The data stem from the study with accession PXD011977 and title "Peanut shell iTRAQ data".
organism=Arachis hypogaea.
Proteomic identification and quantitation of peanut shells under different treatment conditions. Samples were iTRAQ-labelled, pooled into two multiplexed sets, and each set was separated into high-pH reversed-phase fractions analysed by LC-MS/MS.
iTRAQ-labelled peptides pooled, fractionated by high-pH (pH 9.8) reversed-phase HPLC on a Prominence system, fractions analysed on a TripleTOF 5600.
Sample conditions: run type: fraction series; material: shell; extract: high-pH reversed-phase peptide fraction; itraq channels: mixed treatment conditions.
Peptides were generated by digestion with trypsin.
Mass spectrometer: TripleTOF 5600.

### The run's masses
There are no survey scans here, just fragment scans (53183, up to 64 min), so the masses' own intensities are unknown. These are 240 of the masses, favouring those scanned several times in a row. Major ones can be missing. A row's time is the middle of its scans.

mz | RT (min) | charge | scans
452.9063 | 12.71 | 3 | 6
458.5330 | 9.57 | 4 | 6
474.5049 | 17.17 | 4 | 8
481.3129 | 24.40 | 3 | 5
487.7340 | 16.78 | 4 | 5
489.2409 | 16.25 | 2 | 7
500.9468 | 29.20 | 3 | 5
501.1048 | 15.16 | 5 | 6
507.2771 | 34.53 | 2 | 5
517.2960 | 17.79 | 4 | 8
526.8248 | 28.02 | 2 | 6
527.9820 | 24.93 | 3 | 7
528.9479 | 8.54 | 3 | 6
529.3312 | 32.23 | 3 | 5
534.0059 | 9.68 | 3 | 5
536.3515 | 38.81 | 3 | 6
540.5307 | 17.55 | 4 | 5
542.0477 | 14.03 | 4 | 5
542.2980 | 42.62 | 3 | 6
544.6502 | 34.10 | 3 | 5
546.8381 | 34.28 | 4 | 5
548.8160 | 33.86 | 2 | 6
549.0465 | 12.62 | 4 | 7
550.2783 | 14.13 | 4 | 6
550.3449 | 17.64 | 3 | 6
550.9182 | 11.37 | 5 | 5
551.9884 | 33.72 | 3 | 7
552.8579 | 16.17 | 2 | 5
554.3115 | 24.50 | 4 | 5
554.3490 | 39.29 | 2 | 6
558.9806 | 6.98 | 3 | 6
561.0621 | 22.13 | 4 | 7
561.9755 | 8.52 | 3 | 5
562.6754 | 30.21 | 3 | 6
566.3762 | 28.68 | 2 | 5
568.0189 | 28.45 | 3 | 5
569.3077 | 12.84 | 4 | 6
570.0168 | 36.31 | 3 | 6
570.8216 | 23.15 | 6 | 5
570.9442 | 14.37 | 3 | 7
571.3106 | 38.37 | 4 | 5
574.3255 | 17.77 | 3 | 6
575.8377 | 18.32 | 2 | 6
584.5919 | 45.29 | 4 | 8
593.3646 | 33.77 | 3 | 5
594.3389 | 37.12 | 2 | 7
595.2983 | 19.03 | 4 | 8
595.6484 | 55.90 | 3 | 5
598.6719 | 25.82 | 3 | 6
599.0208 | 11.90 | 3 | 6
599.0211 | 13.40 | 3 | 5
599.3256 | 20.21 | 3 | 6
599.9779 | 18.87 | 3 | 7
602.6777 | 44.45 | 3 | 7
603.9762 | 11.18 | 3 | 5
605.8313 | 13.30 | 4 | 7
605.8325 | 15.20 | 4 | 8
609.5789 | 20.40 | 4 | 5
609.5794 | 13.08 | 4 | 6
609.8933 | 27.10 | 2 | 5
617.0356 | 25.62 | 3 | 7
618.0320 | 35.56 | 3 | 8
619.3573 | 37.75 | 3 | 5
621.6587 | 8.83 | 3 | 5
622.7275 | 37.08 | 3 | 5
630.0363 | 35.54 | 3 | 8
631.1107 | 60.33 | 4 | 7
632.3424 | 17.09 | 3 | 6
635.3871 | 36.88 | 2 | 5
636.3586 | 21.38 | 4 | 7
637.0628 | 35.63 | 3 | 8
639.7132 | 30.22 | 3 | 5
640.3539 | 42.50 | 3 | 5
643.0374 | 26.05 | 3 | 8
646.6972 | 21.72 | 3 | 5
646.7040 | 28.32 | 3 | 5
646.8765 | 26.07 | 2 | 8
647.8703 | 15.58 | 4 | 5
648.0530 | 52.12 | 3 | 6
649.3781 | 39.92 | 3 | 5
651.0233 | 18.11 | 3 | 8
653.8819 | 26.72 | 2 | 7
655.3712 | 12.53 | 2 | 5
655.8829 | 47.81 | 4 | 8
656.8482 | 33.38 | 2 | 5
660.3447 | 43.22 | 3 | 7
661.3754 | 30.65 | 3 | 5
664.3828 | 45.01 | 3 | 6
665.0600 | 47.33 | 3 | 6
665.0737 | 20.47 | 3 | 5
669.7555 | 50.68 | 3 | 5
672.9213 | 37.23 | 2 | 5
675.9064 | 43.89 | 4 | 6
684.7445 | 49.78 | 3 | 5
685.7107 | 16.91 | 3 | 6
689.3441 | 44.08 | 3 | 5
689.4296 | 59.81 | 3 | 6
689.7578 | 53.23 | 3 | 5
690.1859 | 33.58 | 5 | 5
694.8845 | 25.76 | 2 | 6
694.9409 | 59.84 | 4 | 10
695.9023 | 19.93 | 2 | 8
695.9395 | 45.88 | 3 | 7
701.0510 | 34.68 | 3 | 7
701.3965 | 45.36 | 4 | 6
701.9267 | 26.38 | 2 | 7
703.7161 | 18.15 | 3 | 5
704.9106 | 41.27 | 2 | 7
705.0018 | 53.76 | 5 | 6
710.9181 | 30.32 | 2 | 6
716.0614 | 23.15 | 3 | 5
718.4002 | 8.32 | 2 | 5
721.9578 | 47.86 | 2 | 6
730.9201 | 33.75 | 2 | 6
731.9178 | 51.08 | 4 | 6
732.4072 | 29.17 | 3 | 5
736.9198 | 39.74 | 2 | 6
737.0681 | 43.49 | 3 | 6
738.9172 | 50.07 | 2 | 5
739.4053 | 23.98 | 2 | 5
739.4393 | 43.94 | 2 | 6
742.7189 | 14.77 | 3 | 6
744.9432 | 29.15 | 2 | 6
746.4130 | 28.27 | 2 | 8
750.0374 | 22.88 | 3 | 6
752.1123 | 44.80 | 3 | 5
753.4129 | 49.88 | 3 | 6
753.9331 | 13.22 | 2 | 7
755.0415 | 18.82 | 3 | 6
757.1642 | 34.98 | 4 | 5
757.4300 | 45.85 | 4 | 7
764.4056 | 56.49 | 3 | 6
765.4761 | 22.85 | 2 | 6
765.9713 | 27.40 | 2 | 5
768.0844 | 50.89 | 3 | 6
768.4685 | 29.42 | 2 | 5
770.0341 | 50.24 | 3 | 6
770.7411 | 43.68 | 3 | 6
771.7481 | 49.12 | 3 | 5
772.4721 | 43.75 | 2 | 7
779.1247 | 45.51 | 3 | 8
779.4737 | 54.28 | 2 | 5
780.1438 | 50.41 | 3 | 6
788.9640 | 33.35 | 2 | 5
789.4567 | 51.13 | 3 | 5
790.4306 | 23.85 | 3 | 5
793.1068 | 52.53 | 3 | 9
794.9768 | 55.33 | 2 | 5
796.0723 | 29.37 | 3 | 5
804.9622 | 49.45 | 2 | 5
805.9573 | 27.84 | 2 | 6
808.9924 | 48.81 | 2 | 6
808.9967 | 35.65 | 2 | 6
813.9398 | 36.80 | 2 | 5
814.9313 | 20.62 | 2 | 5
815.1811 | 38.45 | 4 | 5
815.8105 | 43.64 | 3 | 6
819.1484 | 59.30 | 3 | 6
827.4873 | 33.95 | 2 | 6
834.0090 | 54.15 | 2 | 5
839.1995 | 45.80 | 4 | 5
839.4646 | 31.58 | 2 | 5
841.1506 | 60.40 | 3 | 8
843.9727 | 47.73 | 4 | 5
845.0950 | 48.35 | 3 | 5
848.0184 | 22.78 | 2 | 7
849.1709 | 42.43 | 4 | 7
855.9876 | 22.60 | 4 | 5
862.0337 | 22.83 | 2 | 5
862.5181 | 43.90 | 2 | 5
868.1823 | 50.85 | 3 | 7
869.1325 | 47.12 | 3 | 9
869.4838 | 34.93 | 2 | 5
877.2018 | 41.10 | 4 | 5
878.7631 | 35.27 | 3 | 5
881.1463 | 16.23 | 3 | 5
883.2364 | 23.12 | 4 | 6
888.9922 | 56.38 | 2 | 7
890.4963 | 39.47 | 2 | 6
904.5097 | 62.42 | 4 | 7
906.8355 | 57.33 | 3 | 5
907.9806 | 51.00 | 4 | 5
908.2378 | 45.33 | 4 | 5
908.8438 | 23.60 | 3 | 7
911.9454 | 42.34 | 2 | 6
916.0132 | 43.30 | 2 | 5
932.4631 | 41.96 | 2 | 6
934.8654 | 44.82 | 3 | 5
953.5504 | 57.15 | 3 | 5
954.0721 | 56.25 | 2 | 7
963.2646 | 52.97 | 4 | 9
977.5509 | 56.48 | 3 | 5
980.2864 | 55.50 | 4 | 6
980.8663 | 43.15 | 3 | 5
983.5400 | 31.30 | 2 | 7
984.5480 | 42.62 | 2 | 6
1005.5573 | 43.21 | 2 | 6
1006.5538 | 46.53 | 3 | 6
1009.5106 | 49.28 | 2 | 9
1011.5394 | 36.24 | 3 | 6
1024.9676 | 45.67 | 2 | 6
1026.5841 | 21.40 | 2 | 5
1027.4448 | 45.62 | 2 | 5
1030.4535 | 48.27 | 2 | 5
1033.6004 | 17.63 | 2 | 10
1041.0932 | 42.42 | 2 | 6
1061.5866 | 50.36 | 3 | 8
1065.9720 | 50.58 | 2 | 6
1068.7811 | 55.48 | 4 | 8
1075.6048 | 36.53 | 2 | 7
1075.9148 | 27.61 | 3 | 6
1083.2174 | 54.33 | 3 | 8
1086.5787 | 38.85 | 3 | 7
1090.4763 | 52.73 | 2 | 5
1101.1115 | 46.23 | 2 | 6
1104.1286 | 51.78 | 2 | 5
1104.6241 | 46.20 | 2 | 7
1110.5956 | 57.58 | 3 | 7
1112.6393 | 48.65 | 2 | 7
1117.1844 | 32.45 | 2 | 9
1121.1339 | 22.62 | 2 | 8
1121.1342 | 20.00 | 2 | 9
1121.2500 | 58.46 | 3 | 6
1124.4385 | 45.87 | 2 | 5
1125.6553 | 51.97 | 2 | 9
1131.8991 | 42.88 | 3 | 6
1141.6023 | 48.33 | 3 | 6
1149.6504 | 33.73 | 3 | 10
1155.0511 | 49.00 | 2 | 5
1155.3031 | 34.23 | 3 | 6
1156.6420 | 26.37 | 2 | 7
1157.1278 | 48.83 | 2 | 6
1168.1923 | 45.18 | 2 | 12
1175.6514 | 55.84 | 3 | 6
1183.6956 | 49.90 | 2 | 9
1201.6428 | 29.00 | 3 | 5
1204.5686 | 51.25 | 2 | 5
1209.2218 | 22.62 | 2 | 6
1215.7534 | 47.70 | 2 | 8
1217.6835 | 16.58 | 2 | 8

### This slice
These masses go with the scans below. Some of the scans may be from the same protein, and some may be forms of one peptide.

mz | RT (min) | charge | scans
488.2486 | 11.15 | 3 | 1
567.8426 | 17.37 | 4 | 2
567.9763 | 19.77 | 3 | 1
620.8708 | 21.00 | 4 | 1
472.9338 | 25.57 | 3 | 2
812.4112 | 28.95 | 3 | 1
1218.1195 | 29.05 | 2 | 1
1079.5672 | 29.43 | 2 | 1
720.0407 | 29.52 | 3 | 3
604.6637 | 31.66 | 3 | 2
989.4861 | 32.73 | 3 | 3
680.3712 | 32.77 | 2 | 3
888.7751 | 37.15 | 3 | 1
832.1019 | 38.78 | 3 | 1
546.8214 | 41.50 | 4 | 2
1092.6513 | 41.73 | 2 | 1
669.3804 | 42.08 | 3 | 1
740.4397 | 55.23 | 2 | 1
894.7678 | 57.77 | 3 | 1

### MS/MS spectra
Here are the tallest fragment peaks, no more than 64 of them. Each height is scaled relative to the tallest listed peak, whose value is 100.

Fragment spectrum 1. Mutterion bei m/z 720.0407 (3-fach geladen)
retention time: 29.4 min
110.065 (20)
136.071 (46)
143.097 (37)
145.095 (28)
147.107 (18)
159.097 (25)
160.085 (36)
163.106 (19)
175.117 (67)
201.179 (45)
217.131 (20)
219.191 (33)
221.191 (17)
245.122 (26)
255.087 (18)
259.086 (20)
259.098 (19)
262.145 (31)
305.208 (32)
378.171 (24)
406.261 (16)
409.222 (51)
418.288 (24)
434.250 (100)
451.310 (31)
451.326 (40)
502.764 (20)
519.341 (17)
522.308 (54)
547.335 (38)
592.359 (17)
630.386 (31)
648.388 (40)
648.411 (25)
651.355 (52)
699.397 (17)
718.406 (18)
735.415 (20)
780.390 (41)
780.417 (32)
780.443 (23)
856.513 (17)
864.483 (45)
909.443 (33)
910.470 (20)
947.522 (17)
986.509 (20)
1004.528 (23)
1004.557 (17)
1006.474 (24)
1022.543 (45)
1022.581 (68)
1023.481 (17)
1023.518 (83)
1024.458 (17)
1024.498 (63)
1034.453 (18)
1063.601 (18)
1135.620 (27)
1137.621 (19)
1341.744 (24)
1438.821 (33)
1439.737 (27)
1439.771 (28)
Peak assignments: 175.12 [y1] | 245.12 [y2-NH3] | 406.26 [a1] | 409.22 [y3] | 434.25 [b1] | 519.34 [a2] | 522.31 [y4] | 547.34 [b2] | 630.39 [b3-H2O] | 648.39 [b3] | 651.36 [y5] | 735.42 [b4] | 780.39 [y6] | 909.44 [y7] | 947.52 [b6-H2O] | 1004.53 [b7-H2O] | 1022.54 [b7] | 1023.48 [y8] | 1135.62 [b8]
Proposed peptide: (itraq8)-ELTSETGINEEEIFSR 0.99
Source protein: Pyruvate, phosphate dikinase (Ahy_B01g055796, A0A445AX60)

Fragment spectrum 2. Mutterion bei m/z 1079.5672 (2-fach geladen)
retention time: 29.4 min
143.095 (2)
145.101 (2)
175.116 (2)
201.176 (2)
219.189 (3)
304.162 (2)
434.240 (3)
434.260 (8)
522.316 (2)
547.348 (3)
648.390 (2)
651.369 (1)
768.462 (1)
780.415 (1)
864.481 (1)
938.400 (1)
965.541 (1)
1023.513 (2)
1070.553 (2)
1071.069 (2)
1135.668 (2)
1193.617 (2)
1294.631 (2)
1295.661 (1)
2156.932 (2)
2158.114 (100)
The same neutral mass as scan 1, in a different charge state and at about the same time. Shared peaks include that scan's b1, b2, b3 and y1.
Peak assignments: 175.12 [y1] | 434.26 [b1] | 547.35 [b2] | 648.39 [b3] | 1070.55 [precursor-H2O++] | 1294.63 [y11]
Proposed peptide: (itraq8)-ELTSETGINEEEIFSR 0.90
Source protein: Pyruvate, phosphate dikinase (Ahy_B01g055796, A0A445AX60)

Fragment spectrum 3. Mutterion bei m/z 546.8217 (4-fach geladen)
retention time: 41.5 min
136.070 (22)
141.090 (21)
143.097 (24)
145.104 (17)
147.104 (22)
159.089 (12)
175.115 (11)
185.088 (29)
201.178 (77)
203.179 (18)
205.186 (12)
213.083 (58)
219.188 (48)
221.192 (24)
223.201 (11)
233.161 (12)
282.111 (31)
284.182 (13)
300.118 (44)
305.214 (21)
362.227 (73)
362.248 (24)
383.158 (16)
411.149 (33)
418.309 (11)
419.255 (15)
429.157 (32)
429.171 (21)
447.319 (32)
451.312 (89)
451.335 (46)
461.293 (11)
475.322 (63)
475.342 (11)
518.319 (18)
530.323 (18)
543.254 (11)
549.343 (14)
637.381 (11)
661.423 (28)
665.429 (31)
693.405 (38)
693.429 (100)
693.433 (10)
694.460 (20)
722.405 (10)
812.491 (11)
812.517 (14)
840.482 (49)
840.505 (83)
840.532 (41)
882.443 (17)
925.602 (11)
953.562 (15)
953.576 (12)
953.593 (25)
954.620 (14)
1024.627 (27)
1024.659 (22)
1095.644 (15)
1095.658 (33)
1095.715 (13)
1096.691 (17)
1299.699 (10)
Peak assignments: 300.12 [int. PDS] | 305.21 [cleaved tag] | 362.23 [b1] | 429.16 [int. PDSE] | 447.32 [a2] | 451.31 [y1] | 475.32 [b2] | 665.43 [a4] | 693.43 [b4] | 812.49 [a5] | 840.48 [b5] | 953.58 [b6] | 1024.63 [b7] | 1095.64 [b8]
Proposed peptide: (itraq8)-GIAFFIAAPDSEIPK(itraq8) 0.99
Source protein: Legume lectin domain-containing protein (Ahy_A09g041438, A0A445BCR7)

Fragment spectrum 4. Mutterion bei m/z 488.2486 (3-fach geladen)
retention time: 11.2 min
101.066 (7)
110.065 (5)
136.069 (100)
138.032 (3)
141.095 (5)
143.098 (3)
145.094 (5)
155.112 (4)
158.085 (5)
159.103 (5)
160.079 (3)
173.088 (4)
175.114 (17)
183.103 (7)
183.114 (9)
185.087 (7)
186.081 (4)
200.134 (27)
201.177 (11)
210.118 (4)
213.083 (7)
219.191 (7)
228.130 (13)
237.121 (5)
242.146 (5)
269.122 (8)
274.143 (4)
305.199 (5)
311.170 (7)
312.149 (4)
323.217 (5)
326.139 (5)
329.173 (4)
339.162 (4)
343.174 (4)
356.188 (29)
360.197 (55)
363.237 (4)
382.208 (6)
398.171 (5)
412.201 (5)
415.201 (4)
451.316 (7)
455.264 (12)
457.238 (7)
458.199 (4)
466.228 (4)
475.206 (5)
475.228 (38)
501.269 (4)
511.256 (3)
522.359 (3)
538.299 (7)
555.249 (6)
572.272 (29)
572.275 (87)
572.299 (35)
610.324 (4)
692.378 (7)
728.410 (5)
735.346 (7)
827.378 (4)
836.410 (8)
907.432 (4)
Peak assignments: 228.13 [b2] | 339.16 [b3-NH3] | 343.17 [y3-NH3] | 356.19 [b3] | 360.20 [y3] | 455.26 [b4] | 458.20 [y4-NH3] | 475.23 [y4] | 538.30 [b5-H2O] | 555.25 [y5-NH3] | 572.28 [y5] | 610.32 [b6-NH3] | 735.35 [y6] | 907.43 [y8]
Proposed peptide: NLQVTATYPDGQR 0.99
Source protein: Legume lectin domain-containing protein (Ahy_A09g041438, A0A445BCR7)

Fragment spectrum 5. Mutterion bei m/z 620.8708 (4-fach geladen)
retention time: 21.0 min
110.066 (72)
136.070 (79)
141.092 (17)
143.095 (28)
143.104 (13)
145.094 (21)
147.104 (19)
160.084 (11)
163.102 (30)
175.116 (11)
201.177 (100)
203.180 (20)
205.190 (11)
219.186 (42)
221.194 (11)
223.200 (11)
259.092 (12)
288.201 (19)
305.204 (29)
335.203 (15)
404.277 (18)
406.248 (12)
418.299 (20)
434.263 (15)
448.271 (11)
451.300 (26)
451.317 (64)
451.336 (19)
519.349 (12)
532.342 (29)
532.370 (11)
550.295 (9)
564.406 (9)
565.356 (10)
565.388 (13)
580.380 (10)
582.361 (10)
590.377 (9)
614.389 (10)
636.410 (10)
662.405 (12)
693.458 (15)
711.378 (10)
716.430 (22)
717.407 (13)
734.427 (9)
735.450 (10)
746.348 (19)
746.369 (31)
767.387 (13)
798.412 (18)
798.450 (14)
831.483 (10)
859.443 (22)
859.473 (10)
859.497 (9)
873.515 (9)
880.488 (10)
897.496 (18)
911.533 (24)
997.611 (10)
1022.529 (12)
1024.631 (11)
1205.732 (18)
Peak assignments: 335.20 [b3++] | 404.28 [b1] | 451.32 [y1] | 532.34 [b2] | 693.46 [y3] | 798.45 [b4] | 911.53 [b5]
Proposed peptide: (itraq8)-VQHELLVTHANQLLEK(itraq8) 0.90
Source protein: Cullin-1 (Ahy_A05g022378, A0A445D0L5)

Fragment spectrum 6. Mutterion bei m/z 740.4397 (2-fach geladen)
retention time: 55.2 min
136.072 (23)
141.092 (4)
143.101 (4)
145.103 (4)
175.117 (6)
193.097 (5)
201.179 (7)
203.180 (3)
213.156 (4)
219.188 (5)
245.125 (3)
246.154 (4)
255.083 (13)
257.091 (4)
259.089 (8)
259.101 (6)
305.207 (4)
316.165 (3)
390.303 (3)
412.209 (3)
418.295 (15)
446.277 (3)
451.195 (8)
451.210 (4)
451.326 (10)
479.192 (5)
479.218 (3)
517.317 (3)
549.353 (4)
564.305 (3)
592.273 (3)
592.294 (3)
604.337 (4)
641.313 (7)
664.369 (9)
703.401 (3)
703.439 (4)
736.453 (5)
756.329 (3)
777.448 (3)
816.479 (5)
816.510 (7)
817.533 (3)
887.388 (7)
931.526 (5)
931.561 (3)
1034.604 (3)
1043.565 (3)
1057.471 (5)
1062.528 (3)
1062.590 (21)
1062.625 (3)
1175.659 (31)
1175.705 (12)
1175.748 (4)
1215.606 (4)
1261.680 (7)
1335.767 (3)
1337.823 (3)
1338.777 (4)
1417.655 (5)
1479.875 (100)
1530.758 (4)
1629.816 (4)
Peak assignments: 175.12 [y1] | 245.13 [y2-NH3] | 316.17 [y3-NH3] | 390.30 [a1] | 418.30 [b1] | 446.28 [y4] | 517.32 [y5] | 604.34 [y6] | 664.37 [b3] | 703.40 [y7] | 777.45 [b4] | 816.48 [y8] | 931.53 [y9] | 1034.60 [b7]
Proposed peptide: (itraq8)-LMDIVSAIASR 0.90
Source protein: O-fucosyltransferase family protein (Ahy_B07g086834, A0A444YAL0)

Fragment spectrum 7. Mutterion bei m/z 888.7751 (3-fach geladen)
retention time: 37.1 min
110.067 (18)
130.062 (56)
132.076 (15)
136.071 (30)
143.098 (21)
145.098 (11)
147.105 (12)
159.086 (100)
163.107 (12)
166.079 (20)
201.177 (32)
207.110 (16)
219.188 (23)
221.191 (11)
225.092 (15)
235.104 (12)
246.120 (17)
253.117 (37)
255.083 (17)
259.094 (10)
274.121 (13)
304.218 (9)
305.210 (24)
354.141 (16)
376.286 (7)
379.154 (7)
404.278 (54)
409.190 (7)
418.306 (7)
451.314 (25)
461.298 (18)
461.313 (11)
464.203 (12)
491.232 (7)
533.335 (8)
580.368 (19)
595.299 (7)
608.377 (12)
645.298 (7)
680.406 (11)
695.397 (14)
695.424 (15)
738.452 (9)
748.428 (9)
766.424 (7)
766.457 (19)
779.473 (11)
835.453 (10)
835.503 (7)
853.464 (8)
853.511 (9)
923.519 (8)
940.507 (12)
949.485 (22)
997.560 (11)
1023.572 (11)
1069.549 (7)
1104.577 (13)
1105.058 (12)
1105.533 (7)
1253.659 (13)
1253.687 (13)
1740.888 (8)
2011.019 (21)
Peak assignments: 235.10 [y2-H2O] | 253.12 [y2] | 305.21 [cleaved tag] | 354.14 [int. SHE] | 376.29 [a1] | 404.28 [b1] | 461.30 [b2] | 580.37 [a3] | 608.38 [b3] | 695.40 [b4] | 748.43 [b5-H2O] | 835.45 [b6-H2O] | 853.46 [b6] | 940.51 [b7] | 1253.66 [b10] | 2011.02 [b16]
Proposed peptide: (itraq8)-VGFSASSGQQYQSHELQSWSF 0.90
Source protein: Legume lectin domain-containing protein (Ahy_A09g041438, A0A445BCR7)

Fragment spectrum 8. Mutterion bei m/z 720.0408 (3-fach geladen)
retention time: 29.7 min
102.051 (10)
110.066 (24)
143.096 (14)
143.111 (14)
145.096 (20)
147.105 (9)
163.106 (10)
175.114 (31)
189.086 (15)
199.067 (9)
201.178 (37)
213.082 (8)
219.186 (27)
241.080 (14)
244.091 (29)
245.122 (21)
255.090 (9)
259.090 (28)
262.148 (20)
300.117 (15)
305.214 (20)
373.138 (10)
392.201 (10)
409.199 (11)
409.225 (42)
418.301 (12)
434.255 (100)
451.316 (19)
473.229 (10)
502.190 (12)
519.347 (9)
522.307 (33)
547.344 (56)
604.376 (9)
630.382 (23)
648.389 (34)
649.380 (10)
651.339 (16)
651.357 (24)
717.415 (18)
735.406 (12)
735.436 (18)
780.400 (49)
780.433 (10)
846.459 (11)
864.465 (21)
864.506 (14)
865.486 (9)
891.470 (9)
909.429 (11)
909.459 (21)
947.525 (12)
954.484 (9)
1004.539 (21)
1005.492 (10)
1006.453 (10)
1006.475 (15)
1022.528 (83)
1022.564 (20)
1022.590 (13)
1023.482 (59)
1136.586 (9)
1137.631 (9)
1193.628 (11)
Same precursor as scan 1 and at about the same time. Recurring here: that scan's b4, b7, y3, y4, y5, y6, y7 and y8.
Peak assignments: 189.09 [int. TS] | 245.12 [y2-NH3] | 262.15 [y2] | 305.21 [cleaved tag] | 373.14 [int. NEE] | 409.23 [y3] | 434.26 [b1] | 519.35 [a2] | 522.31 [y4] | 547.34 [b2] | 630.38 [b3-H2O] | 648.39 [b3] | 651.34 [y5] | 717.42 [b4-H2O] | 735.41 [b4] | 780.40 [y6] | 846.46 [b5-H2O] | 864.47 [b5] | 909.43 [y7] | 1004.54 [b7-H2O] | 1006.45 [y8-NH3] | 1022.53 [b7] | 1023.48 [y8]
Proposed peptide: (itraq8)-ELTSETGINEEEIFSR 0.99
Source protein: Pyruvate, phosphate dikinase (Ahy_B01g055796, A0A445AX60)

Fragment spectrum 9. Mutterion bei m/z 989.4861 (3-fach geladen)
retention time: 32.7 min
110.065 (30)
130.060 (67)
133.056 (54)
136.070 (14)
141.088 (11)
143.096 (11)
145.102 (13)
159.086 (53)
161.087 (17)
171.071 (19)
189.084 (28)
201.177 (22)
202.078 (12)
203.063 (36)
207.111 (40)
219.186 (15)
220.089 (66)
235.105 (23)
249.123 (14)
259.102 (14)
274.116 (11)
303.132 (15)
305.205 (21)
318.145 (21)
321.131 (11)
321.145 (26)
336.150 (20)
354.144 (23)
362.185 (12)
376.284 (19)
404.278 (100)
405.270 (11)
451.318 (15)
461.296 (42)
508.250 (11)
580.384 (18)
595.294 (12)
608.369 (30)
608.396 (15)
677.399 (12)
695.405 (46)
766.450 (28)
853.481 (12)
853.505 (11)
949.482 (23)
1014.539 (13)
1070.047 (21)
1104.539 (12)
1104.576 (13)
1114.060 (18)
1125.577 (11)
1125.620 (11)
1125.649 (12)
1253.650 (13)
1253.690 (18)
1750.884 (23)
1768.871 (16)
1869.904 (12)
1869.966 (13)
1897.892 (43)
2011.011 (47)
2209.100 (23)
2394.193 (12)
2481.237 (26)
Against scan 7, this peptide measures about 302.13 Da heavier. Shared peaks include that scan's b1, b2, b3, b4, b6, b10 and b16.
Peak assignments: 203.06 [y2-NH3] | 220.09 [y2] | 303.13 [y3-H2O] | 321.15 [y3] | 354.14 [int. SHE] | 376.28 [a1] | 404.28 [b1] | 461.30 [b2] | 508.25 [int. HELQ] | 580.38 [a3] | 608.37 [b3] | 677.40 [b4-H2O] | 695.41 [b4] | 766.45 [b5] | 853.48 [b6] | 1104.54 [b18-H2O++] | 1125.58 [b9] | 1253.65 [b10] | 1768.87 [b14] | 1869.90 [a15] | 1897.89 [b15] | 2011.01 [b16]
Proposed peptide: (itraq8)-VGFSASSGQQYQSHELQSWSFTSN 0.99
Source protein: Legume lectin domain-containing protein (Ahy_A09g041438, A0A445BCR7)

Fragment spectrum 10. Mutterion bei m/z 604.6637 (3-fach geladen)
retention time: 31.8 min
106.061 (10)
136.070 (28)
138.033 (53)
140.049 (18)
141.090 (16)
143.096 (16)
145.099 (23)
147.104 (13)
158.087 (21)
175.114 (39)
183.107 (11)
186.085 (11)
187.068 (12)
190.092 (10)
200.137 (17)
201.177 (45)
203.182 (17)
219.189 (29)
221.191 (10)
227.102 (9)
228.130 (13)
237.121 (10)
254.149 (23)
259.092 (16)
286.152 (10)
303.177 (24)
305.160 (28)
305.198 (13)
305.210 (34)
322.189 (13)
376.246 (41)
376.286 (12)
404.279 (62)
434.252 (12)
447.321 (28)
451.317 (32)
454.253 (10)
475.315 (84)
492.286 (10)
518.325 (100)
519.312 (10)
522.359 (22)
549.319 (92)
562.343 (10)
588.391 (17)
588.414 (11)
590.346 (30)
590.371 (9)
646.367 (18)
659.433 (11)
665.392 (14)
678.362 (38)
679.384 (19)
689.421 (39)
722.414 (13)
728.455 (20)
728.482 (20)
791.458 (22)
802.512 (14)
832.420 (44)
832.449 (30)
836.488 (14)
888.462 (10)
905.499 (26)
Peak assignments: 305.16 [y2-NH3] | 322.19 [y2] | 376.29 [a1] | 404.28 [b1] | 492.29 [y4] | 518.33 [b2] | 549.32 [y5] | 665.39 [b3] | 678.36 [y6] | 722.41 [b4] | 888.46 [y8-NH3] | 905.50 [y8]
Proposed peptide: (itraq8)-VNFGNANLEGAVFR 0.99
Source protein: Thylakoid lumenal 17.4 kDa protein (Ahy_A07g034132, A0A445CB18)

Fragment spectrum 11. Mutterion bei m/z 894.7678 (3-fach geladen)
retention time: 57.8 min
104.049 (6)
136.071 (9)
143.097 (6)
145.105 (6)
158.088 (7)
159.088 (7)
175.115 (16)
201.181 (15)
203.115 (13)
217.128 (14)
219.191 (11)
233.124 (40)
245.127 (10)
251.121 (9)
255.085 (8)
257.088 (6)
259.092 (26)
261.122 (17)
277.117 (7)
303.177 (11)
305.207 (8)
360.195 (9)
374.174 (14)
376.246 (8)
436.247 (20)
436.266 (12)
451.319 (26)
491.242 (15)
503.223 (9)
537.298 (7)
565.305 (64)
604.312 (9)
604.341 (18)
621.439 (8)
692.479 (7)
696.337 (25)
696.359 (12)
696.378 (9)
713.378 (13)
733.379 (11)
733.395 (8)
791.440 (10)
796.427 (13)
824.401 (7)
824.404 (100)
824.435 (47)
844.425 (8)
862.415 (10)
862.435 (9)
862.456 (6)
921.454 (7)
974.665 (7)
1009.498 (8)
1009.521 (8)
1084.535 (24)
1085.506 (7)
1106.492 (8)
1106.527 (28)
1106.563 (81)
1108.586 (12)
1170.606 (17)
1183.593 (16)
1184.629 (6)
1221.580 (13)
Peak assignments: 303.18 [y3] | 360.20 [int. PYV] | 374.17 [int. PFE] | 436.25 [b1] | 491.24 [y5] | 537.30 [a2] | 565.31 [b2] | 604.31 [y6] | 696.34 [b3] | 733.38 [y7] | 824.40 [b4] | 862.42 [y8] | 921.45 [b5] | 1009.50 [y9] | 1084.54 [b6] | 1106.53 [y10] | 1183.59 [b7] | 1221.58 [y11]
Proposed peptide: (itraq8)-MEMQPYVFMDPFEELGMGAR 0.99
Source protein: FG-GAP repeat-containing protein (Ahy_B05g079284, A0A444Z9E2)

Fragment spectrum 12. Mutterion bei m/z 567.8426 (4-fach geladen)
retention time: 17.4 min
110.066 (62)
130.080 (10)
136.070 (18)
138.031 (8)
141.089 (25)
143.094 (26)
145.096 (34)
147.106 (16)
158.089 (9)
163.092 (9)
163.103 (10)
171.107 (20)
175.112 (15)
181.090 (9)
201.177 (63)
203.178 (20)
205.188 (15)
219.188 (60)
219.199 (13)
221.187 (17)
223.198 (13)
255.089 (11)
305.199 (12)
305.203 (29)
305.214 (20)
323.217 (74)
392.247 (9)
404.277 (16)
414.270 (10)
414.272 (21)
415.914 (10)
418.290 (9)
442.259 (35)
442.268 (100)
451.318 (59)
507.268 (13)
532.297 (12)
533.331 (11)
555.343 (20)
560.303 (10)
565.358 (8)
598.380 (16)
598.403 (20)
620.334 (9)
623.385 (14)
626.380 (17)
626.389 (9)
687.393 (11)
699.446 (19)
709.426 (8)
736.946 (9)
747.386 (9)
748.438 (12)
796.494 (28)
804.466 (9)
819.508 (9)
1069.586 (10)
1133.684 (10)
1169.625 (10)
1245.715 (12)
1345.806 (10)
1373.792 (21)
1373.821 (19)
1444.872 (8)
Peak assignments: 305.21 [cleaved tag] | 404.28 [b1] | 451.32 [y1] | 565.36 [y2] | 1345.81 [a10] | 1373.79 [b10]
Proposed peptide: (itraq8)-VVQESVQVSIVGSSNK(itraq8) 0.35 or something else 0.65
Source protein: Uncharacterized protein (Ahy_A06g030529, A0A445CWM4), if the peptide is right

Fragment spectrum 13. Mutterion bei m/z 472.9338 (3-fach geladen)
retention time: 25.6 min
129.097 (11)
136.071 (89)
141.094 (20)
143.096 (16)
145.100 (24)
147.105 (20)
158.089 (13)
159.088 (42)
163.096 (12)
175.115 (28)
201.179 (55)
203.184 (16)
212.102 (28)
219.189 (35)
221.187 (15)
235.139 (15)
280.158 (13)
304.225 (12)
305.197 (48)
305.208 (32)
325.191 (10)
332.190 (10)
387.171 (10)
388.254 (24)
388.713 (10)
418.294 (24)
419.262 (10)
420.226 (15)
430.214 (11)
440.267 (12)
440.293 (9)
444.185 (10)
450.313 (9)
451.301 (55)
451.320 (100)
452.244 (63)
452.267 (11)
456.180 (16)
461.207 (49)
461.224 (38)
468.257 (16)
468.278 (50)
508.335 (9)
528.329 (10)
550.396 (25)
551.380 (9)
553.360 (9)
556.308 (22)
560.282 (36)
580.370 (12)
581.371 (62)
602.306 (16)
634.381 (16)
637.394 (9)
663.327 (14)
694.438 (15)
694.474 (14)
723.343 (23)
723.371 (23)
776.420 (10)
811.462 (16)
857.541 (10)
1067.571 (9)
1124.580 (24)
Peak assignments: 444.19 [y5-NH3] | 461.21 [y5] | 468.28 [b1] | 553.36 [a2] | 560.28 [y6] | 581.37 [b2] | 694.44 [b3] | 723.34 [y7]
Proposed peptide: (itraq8)-YLIYVGGGDR 0.99
Source protein: O-fucosyltransferase family protein (Ahy_B07g086834, A0A444YAL0)

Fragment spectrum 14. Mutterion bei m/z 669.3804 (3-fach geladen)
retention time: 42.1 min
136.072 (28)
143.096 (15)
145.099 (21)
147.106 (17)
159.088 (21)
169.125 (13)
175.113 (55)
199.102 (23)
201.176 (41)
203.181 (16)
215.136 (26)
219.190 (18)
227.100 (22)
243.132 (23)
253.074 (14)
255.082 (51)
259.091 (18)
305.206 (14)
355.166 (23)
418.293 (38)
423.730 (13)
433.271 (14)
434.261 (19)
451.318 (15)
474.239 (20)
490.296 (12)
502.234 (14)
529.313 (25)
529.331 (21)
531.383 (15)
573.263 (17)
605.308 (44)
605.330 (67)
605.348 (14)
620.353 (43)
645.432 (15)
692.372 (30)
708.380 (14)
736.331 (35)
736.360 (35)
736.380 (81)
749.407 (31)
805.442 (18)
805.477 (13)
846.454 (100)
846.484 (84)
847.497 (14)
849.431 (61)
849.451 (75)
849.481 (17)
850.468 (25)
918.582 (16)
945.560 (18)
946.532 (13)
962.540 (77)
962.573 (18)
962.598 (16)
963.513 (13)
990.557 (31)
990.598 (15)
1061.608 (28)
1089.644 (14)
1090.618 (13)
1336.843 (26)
Peak assignments: 355.17 [int. PEGA] | 423.73 [y8++] | 433.27 [b1] | 490.30 [b2] | 502.23 [int. PEGAF] | 605.33 [b3] | 620.35 [y6] | 736.36 [b4] | 749.41 [y7] | 846.45 [y8] | 849.45 [b5] | 962.54 [b6] | 1061.61 [b7]
Proposed peptide: (itraq8)-QGDMLLVVPEGAFAVR 0.99
Source protein: DUF642 domain-containing protein (Ahy_A06g030368, A0A445CVZ8)

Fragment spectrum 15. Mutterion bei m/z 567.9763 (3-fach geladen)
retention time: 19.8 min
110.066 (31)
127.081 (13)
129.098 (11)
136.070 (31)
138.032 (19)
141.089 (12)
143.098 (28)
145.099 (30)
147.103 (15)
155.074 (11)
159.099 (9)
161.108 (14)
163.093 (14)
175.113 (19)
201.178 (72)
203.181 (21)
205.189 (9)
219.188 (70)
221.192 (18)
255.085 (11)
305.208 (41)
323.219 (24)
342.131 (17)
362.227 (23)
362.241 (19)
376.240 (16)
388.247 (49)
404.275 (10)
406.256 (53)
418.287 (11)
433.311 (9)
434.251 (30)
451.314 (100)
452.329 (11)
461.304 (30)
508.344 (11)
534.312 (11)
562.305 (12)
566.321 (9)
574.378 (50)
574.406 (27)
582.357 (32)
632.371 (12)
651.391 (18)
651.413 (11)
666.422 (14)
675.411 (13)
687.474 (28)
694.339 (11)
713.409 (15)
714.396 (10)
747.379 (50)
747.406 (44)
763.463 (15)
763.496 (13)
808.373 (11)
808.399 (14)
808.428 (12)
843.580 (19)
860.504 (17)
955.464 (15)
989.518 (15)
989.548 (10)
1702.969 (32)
Peak assignments: 406.26 [b1] | 451.31 [y1] | 562.31 [precursor-NH3+++] | 582.36 [y2] | 713.41 [y3] | 747.38 [b4] | 989.52 [b6]
Proposed peptide: (itraq8)-TPEDLEMMK(itraq8) 0.99
Source protein: Pyruvate, phosphate dikinase (Ahy_B01g055796, A0A445AX60)

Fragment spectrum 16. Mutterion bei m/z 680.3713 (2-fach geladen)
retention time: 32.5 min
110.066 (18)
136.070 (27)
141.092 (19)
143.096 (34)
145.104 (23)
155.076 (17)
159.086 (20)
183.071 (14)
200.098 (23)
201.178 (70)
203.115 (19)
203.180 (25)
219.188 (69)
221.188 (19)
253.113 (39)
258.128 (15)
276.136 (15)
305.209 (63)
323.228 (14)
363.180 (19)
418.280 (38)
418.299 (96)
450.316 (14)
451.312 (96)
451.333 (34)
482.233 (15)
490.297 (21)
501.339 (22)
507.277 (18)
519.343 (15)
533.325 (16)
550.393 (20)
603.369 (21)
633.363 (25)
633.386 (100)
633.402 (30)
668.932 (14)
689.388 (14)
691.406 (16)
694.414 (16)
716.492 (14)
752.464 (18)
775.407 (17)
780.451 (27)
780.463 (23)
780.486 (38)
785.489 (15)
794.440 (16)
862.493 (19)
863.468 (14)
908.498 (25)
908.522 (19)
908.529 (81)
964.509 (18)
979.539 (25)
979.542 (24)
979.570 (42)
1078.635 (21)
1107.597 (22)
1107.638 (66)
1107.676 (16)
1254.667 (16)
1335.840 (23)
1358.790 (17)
Peak assignments: 253.11 [y2] | 305.21 [cleaved tag] | 418.30 [b1] | 501.34 [b2-H2O] | 519.34 [b2] | 633.39 [b3] | 780.45 [b4] | 908.52 [b5] | 979.54 [b6] | 1107.60 [b7] | 1254.67 [b8]
Proposed peptide: (itraq8)-LTNFQAQFS 0.99
Source protein: Legume lectin domain-containing protein (Ahy_A09g041438, A0A445BCR7)

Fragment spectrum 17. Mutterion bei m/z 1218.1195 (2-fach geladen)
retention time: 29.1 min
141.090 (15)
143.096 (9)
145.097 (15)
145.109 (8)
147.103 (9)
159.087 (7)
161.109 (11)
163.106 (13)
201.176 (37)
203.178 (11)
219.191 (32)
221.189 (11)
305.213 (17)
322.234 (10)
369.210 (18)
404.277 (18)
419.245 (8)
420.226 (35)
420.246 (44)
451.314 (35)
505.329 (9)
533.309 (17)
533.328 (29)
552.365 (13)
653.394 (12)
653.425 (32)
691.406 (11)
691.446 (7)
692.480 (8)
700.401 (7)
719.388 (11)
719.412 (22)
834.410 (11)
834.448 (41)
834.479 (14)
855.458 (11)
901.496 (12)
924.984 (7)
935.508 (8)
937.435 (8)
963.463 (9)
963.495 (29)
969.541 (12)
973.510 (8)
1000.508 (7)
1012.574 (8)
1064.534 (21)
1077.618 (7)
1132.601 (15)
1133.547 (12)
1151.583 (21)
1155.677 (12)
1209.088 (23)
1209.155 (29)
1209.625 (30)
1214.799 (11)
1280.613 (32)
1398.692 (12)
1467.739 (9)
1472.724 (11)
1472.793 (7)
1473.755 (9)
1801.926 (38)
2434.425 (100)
Peak assignments: 305.21 [cleaved tag] | 420.25 [b1] | 451.31 [y1] | 505.33 [a2] | 533.33 [b2] | 552.37 [y2] | 653.43 [y3] | 691.41 [a3] | 719.41 [b3] | 834.45 [b4] | 855.46 [y5] | 963.46 [b5] | 969.54 [y6] | 1064.53 [b6] | 1133.55 [b7-H2O] | 1151.58 [b7] | 1209.09 [precursor-H2O++] | 1280.61 [b8] | 1472.72 [y10]
Proposed peptide: (itraq8)-DLWDETSEWNSDTTK(itraq8) 0.99
Source protein: O-fucosyltransferase family protein (Ahy_B07g086834, A0A444YAL0)

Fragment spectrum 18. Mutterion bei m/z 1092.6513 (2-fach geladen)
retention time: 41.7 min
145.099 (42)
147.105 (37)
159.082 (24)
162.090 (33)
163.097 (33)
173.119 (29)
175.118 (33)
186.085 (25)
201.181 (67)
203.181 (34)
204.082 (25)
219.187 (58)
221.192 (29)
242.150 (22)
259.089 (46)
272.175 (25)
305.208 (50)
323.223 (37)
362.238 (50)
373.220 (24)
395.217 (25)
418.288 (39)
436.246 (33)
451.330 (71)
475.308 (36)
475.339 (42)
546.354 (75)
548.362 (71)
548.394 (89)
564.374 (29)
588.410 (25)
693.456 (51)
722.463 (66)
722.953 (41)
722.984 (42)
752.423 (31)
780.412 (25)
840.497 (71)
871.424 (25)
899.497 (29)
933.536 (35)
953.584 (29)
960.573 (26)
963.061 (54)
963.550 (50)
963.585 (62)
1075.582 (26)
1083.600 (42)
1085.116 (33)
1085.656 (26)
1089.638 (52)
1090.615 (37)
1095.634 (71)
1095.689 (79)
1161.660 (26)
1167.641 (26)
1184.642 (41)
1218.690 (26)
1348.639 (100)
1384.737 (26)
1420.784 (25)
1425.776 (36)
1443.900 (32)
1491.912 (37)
Peak assignments: 362.24 [b1] | 546.35 [b3] | 548.36 [y2] | 840.50 [b5] | 953.58 [b6] | 1095.63 [b8]
Proposed peptide: (itraq8)-GIAFFIAAPDSEIPK(itraq8) 0.30 or (itraq8)-LGAGAVSEHFVRSIALPR 0.15 or something else 0.55
Another sequence also explains some of the peaks.
Source protein: Legume lectin domain-containing protein (Ahy_A09g041438, A0A445BCR7), if the peptide is right

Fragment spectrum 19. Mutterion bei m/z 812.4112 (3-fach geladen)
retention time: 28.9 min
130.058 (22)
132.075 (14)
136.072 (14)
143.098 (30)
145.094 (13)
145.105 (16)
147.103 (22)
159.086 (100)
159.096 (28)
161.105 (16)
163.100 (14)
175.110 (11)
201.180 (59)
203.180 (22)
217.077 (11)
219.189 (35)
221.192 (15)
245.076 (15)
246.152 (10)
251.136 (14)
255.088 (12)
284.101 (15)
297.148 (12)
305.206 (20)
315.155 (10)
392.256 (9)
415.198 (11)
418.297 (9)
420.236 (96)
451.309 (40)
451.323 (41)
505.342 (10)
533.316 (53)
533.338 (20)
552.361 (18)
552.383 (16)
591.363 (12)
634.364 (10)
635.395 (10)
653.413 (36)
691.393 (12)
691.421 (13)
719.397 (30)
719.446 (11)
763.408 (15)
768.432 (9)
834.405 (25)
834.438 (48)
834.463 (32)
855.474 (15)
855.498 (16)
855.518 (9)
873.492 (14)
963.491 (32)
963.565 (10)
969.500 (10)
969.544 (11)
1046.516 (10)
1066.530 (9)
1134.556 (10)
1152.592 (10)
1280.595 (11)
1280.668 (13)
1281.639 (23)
Same neutral mass as scan 17, in a different charge state and at about the same time. Recurring here: that scan's b2, b3, b4, b8, y1, y2, y3 and y5.
Peak assignments: 415.20 [int. LWD] | 420.24 [b1] | 451.32 [y1] | 533.32 [b2] | 552.36 [y2] | 635.40 [y3-H2O] | 653.41 [y3] | 691.42 [a3] | 719.40 [b3] | 768.43 [y4] | 834.44 [b4] | 855.47 [y5] | 963.49 [b5] | 969.50 [y6] | 1046.52 [b6-H2O] | 1280.60 [b8]
Proposed peptide: (itraq8)-DLWDETSEWNSDTTK(itraq8) 0.99
Source protein: O-fucosyltransferase family protein (Ahy_B07g086834, A0A444YAL0)

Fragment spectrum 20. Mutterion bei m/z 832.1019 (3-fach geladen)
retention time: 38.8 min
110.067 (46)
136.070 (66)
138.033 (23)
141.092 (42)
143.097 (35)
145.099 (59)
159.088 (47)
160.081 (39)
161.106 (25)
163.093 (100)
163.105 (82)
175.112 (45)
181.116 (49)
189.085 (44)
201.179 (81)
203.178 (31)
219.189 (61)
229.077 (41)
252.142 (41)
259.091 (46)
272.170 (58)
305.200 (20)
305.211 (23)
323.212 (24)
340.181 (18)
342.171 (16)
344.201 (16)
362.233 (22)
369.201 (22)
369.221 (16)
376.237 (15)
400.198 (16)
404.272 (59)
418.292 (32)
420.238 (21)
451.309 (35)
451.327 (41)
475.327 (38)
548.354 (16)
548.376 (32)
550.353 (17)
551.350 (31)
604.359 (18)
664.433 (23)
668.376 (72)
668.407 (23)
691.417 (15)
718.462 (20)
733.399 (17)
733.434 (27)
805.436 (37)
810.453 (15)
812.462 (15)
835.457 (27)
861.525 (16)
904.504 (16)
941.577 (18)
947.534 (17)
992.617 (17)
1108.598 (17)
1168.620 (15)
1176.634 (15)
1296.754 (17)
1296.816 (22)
Peak assignments: no assignments
Proposed peptide: unidentified

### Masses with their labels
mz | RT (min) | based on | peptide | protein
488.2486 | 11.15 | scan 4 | NLQVTATYPDGQR | Legume lectin domain-containing protein (A0A445BCR7)
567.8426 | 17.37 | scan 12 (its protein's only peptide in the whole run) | (itraq8)-VVQESVQVSIVGSSNK(itraq8) (only a guess) | Uncharacterized protein (A0A445CWM4), if the peptide is right (rests on one peptide)
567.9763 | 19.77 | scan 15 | (itraq8)-TPEDLEMMK(itraq8) | Pyruvate, phosphate dikinase (A0A445AX60)
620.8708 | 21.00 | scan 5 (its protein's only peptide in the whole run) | (itraq8)-VQHELLVTHANQLLEK(itraq8) | Cullin-1 (A0A445D0L5) (rests on one peptide)
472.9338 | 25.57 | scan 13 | (itraq8)-YLIYVGGGDR | O-fucosyltransferase family protein (A0A444YAL0)
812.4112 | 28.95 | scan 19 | (itraq8)-DLWDETSEWNSDTTK(itraq8) | O-fucosyltransferase family protein (A0A444YAL0)
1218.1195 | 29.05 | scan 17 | (itraq8)-DLWDETSEWNSDTTK(itraq8) | O-fucosyltransferase family protein (A0A444YAL0)
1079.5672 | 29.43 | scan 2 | (itraq8)-ELTSETGINEEEIFSR | Pyruvate, phosphate dikinase (A0A445AX60)
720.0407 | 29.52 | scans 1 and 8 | (itraq8)-ELTSETGINEEEIFSR | Pyruvate, phosphate dikinase (A0A445AX60)
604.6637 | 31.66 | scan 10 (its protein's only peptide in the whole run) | (itraq8)-VNFGNANLEGAVFR | Thylakoid lumenal 17.4 kDa protein (A0A445CB18) (rests on one peptide)
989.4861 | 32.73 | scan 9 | (itraq8)-VGFSASSGQQYQSHELQSWSFTSN | Legume lectin domain-containing protein (A0A445BCR7)
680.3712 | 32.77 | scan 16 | (itraq8)-LTNFQAQFS | Legume lectin domain-containing protein (A0A445BCR7)
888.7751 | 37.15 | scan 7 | (itraq8)-VGFSASSGQQYQSHELQSWSF | Legume lectin domain-containing protein (A0A445BCR7)
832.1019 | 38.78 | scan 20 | unknown | -
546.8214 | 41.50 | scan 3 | (itraq8)-GIAFFIAAPDSEIPK(itraq8) | Legume lectin domain-containing protein (A0A445BCR7)
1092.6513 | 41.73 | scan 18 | (itraq8)-GIAFFIAAPDSEIPK(itraq8) (only a guess) | Legume lectin domain-containing protein (A0A445BCR7), if the peptide is right
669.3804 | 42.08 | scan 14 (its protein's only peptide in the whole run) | (itraq8)-QGDMLLVVPEGAFAVR | DUF642 domain-containing protein (A0A445CVZ8) (rests on one peptide)
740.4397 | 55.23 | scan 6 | (itraq8)-LMDIVSAIASR | O-fucosyltransferase family protein (A0A444YAL0)
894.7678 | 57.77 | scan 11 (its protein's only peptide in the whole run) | (itraq8)-MEMQPYVFMDPFEELGMGAR | FG-GAP repeat-containing protein (A0A444Z9E2) (rests on one peptide)

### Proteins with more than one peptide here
- Scans 1, 2, 8 and 15: 2 peptides of Pyruvate, phosphate dikinase (Ahy_B01g055796, A0A445AX60). These scans cover residues 319-327 and 671-686 of its 901 residues.
- Scans 3, 4, 7, 9 and 16: 5 peptides of Legume lectin domain-containing protein (Ahy_A09g041438, A0A445BCR7). These scans cover residues 95-103, 116-130, 211-223 and 242-265 of its 281 residues. Scan 18 may belong here too.
- Scans 6, 13, 17 and 19: 3 peptides of O-fucosyltransferase family protein (Ahy_B07g086834, A0A444YAL0). These scans cover residues 264-273, 417-427 and 504-518 of its 569 residues.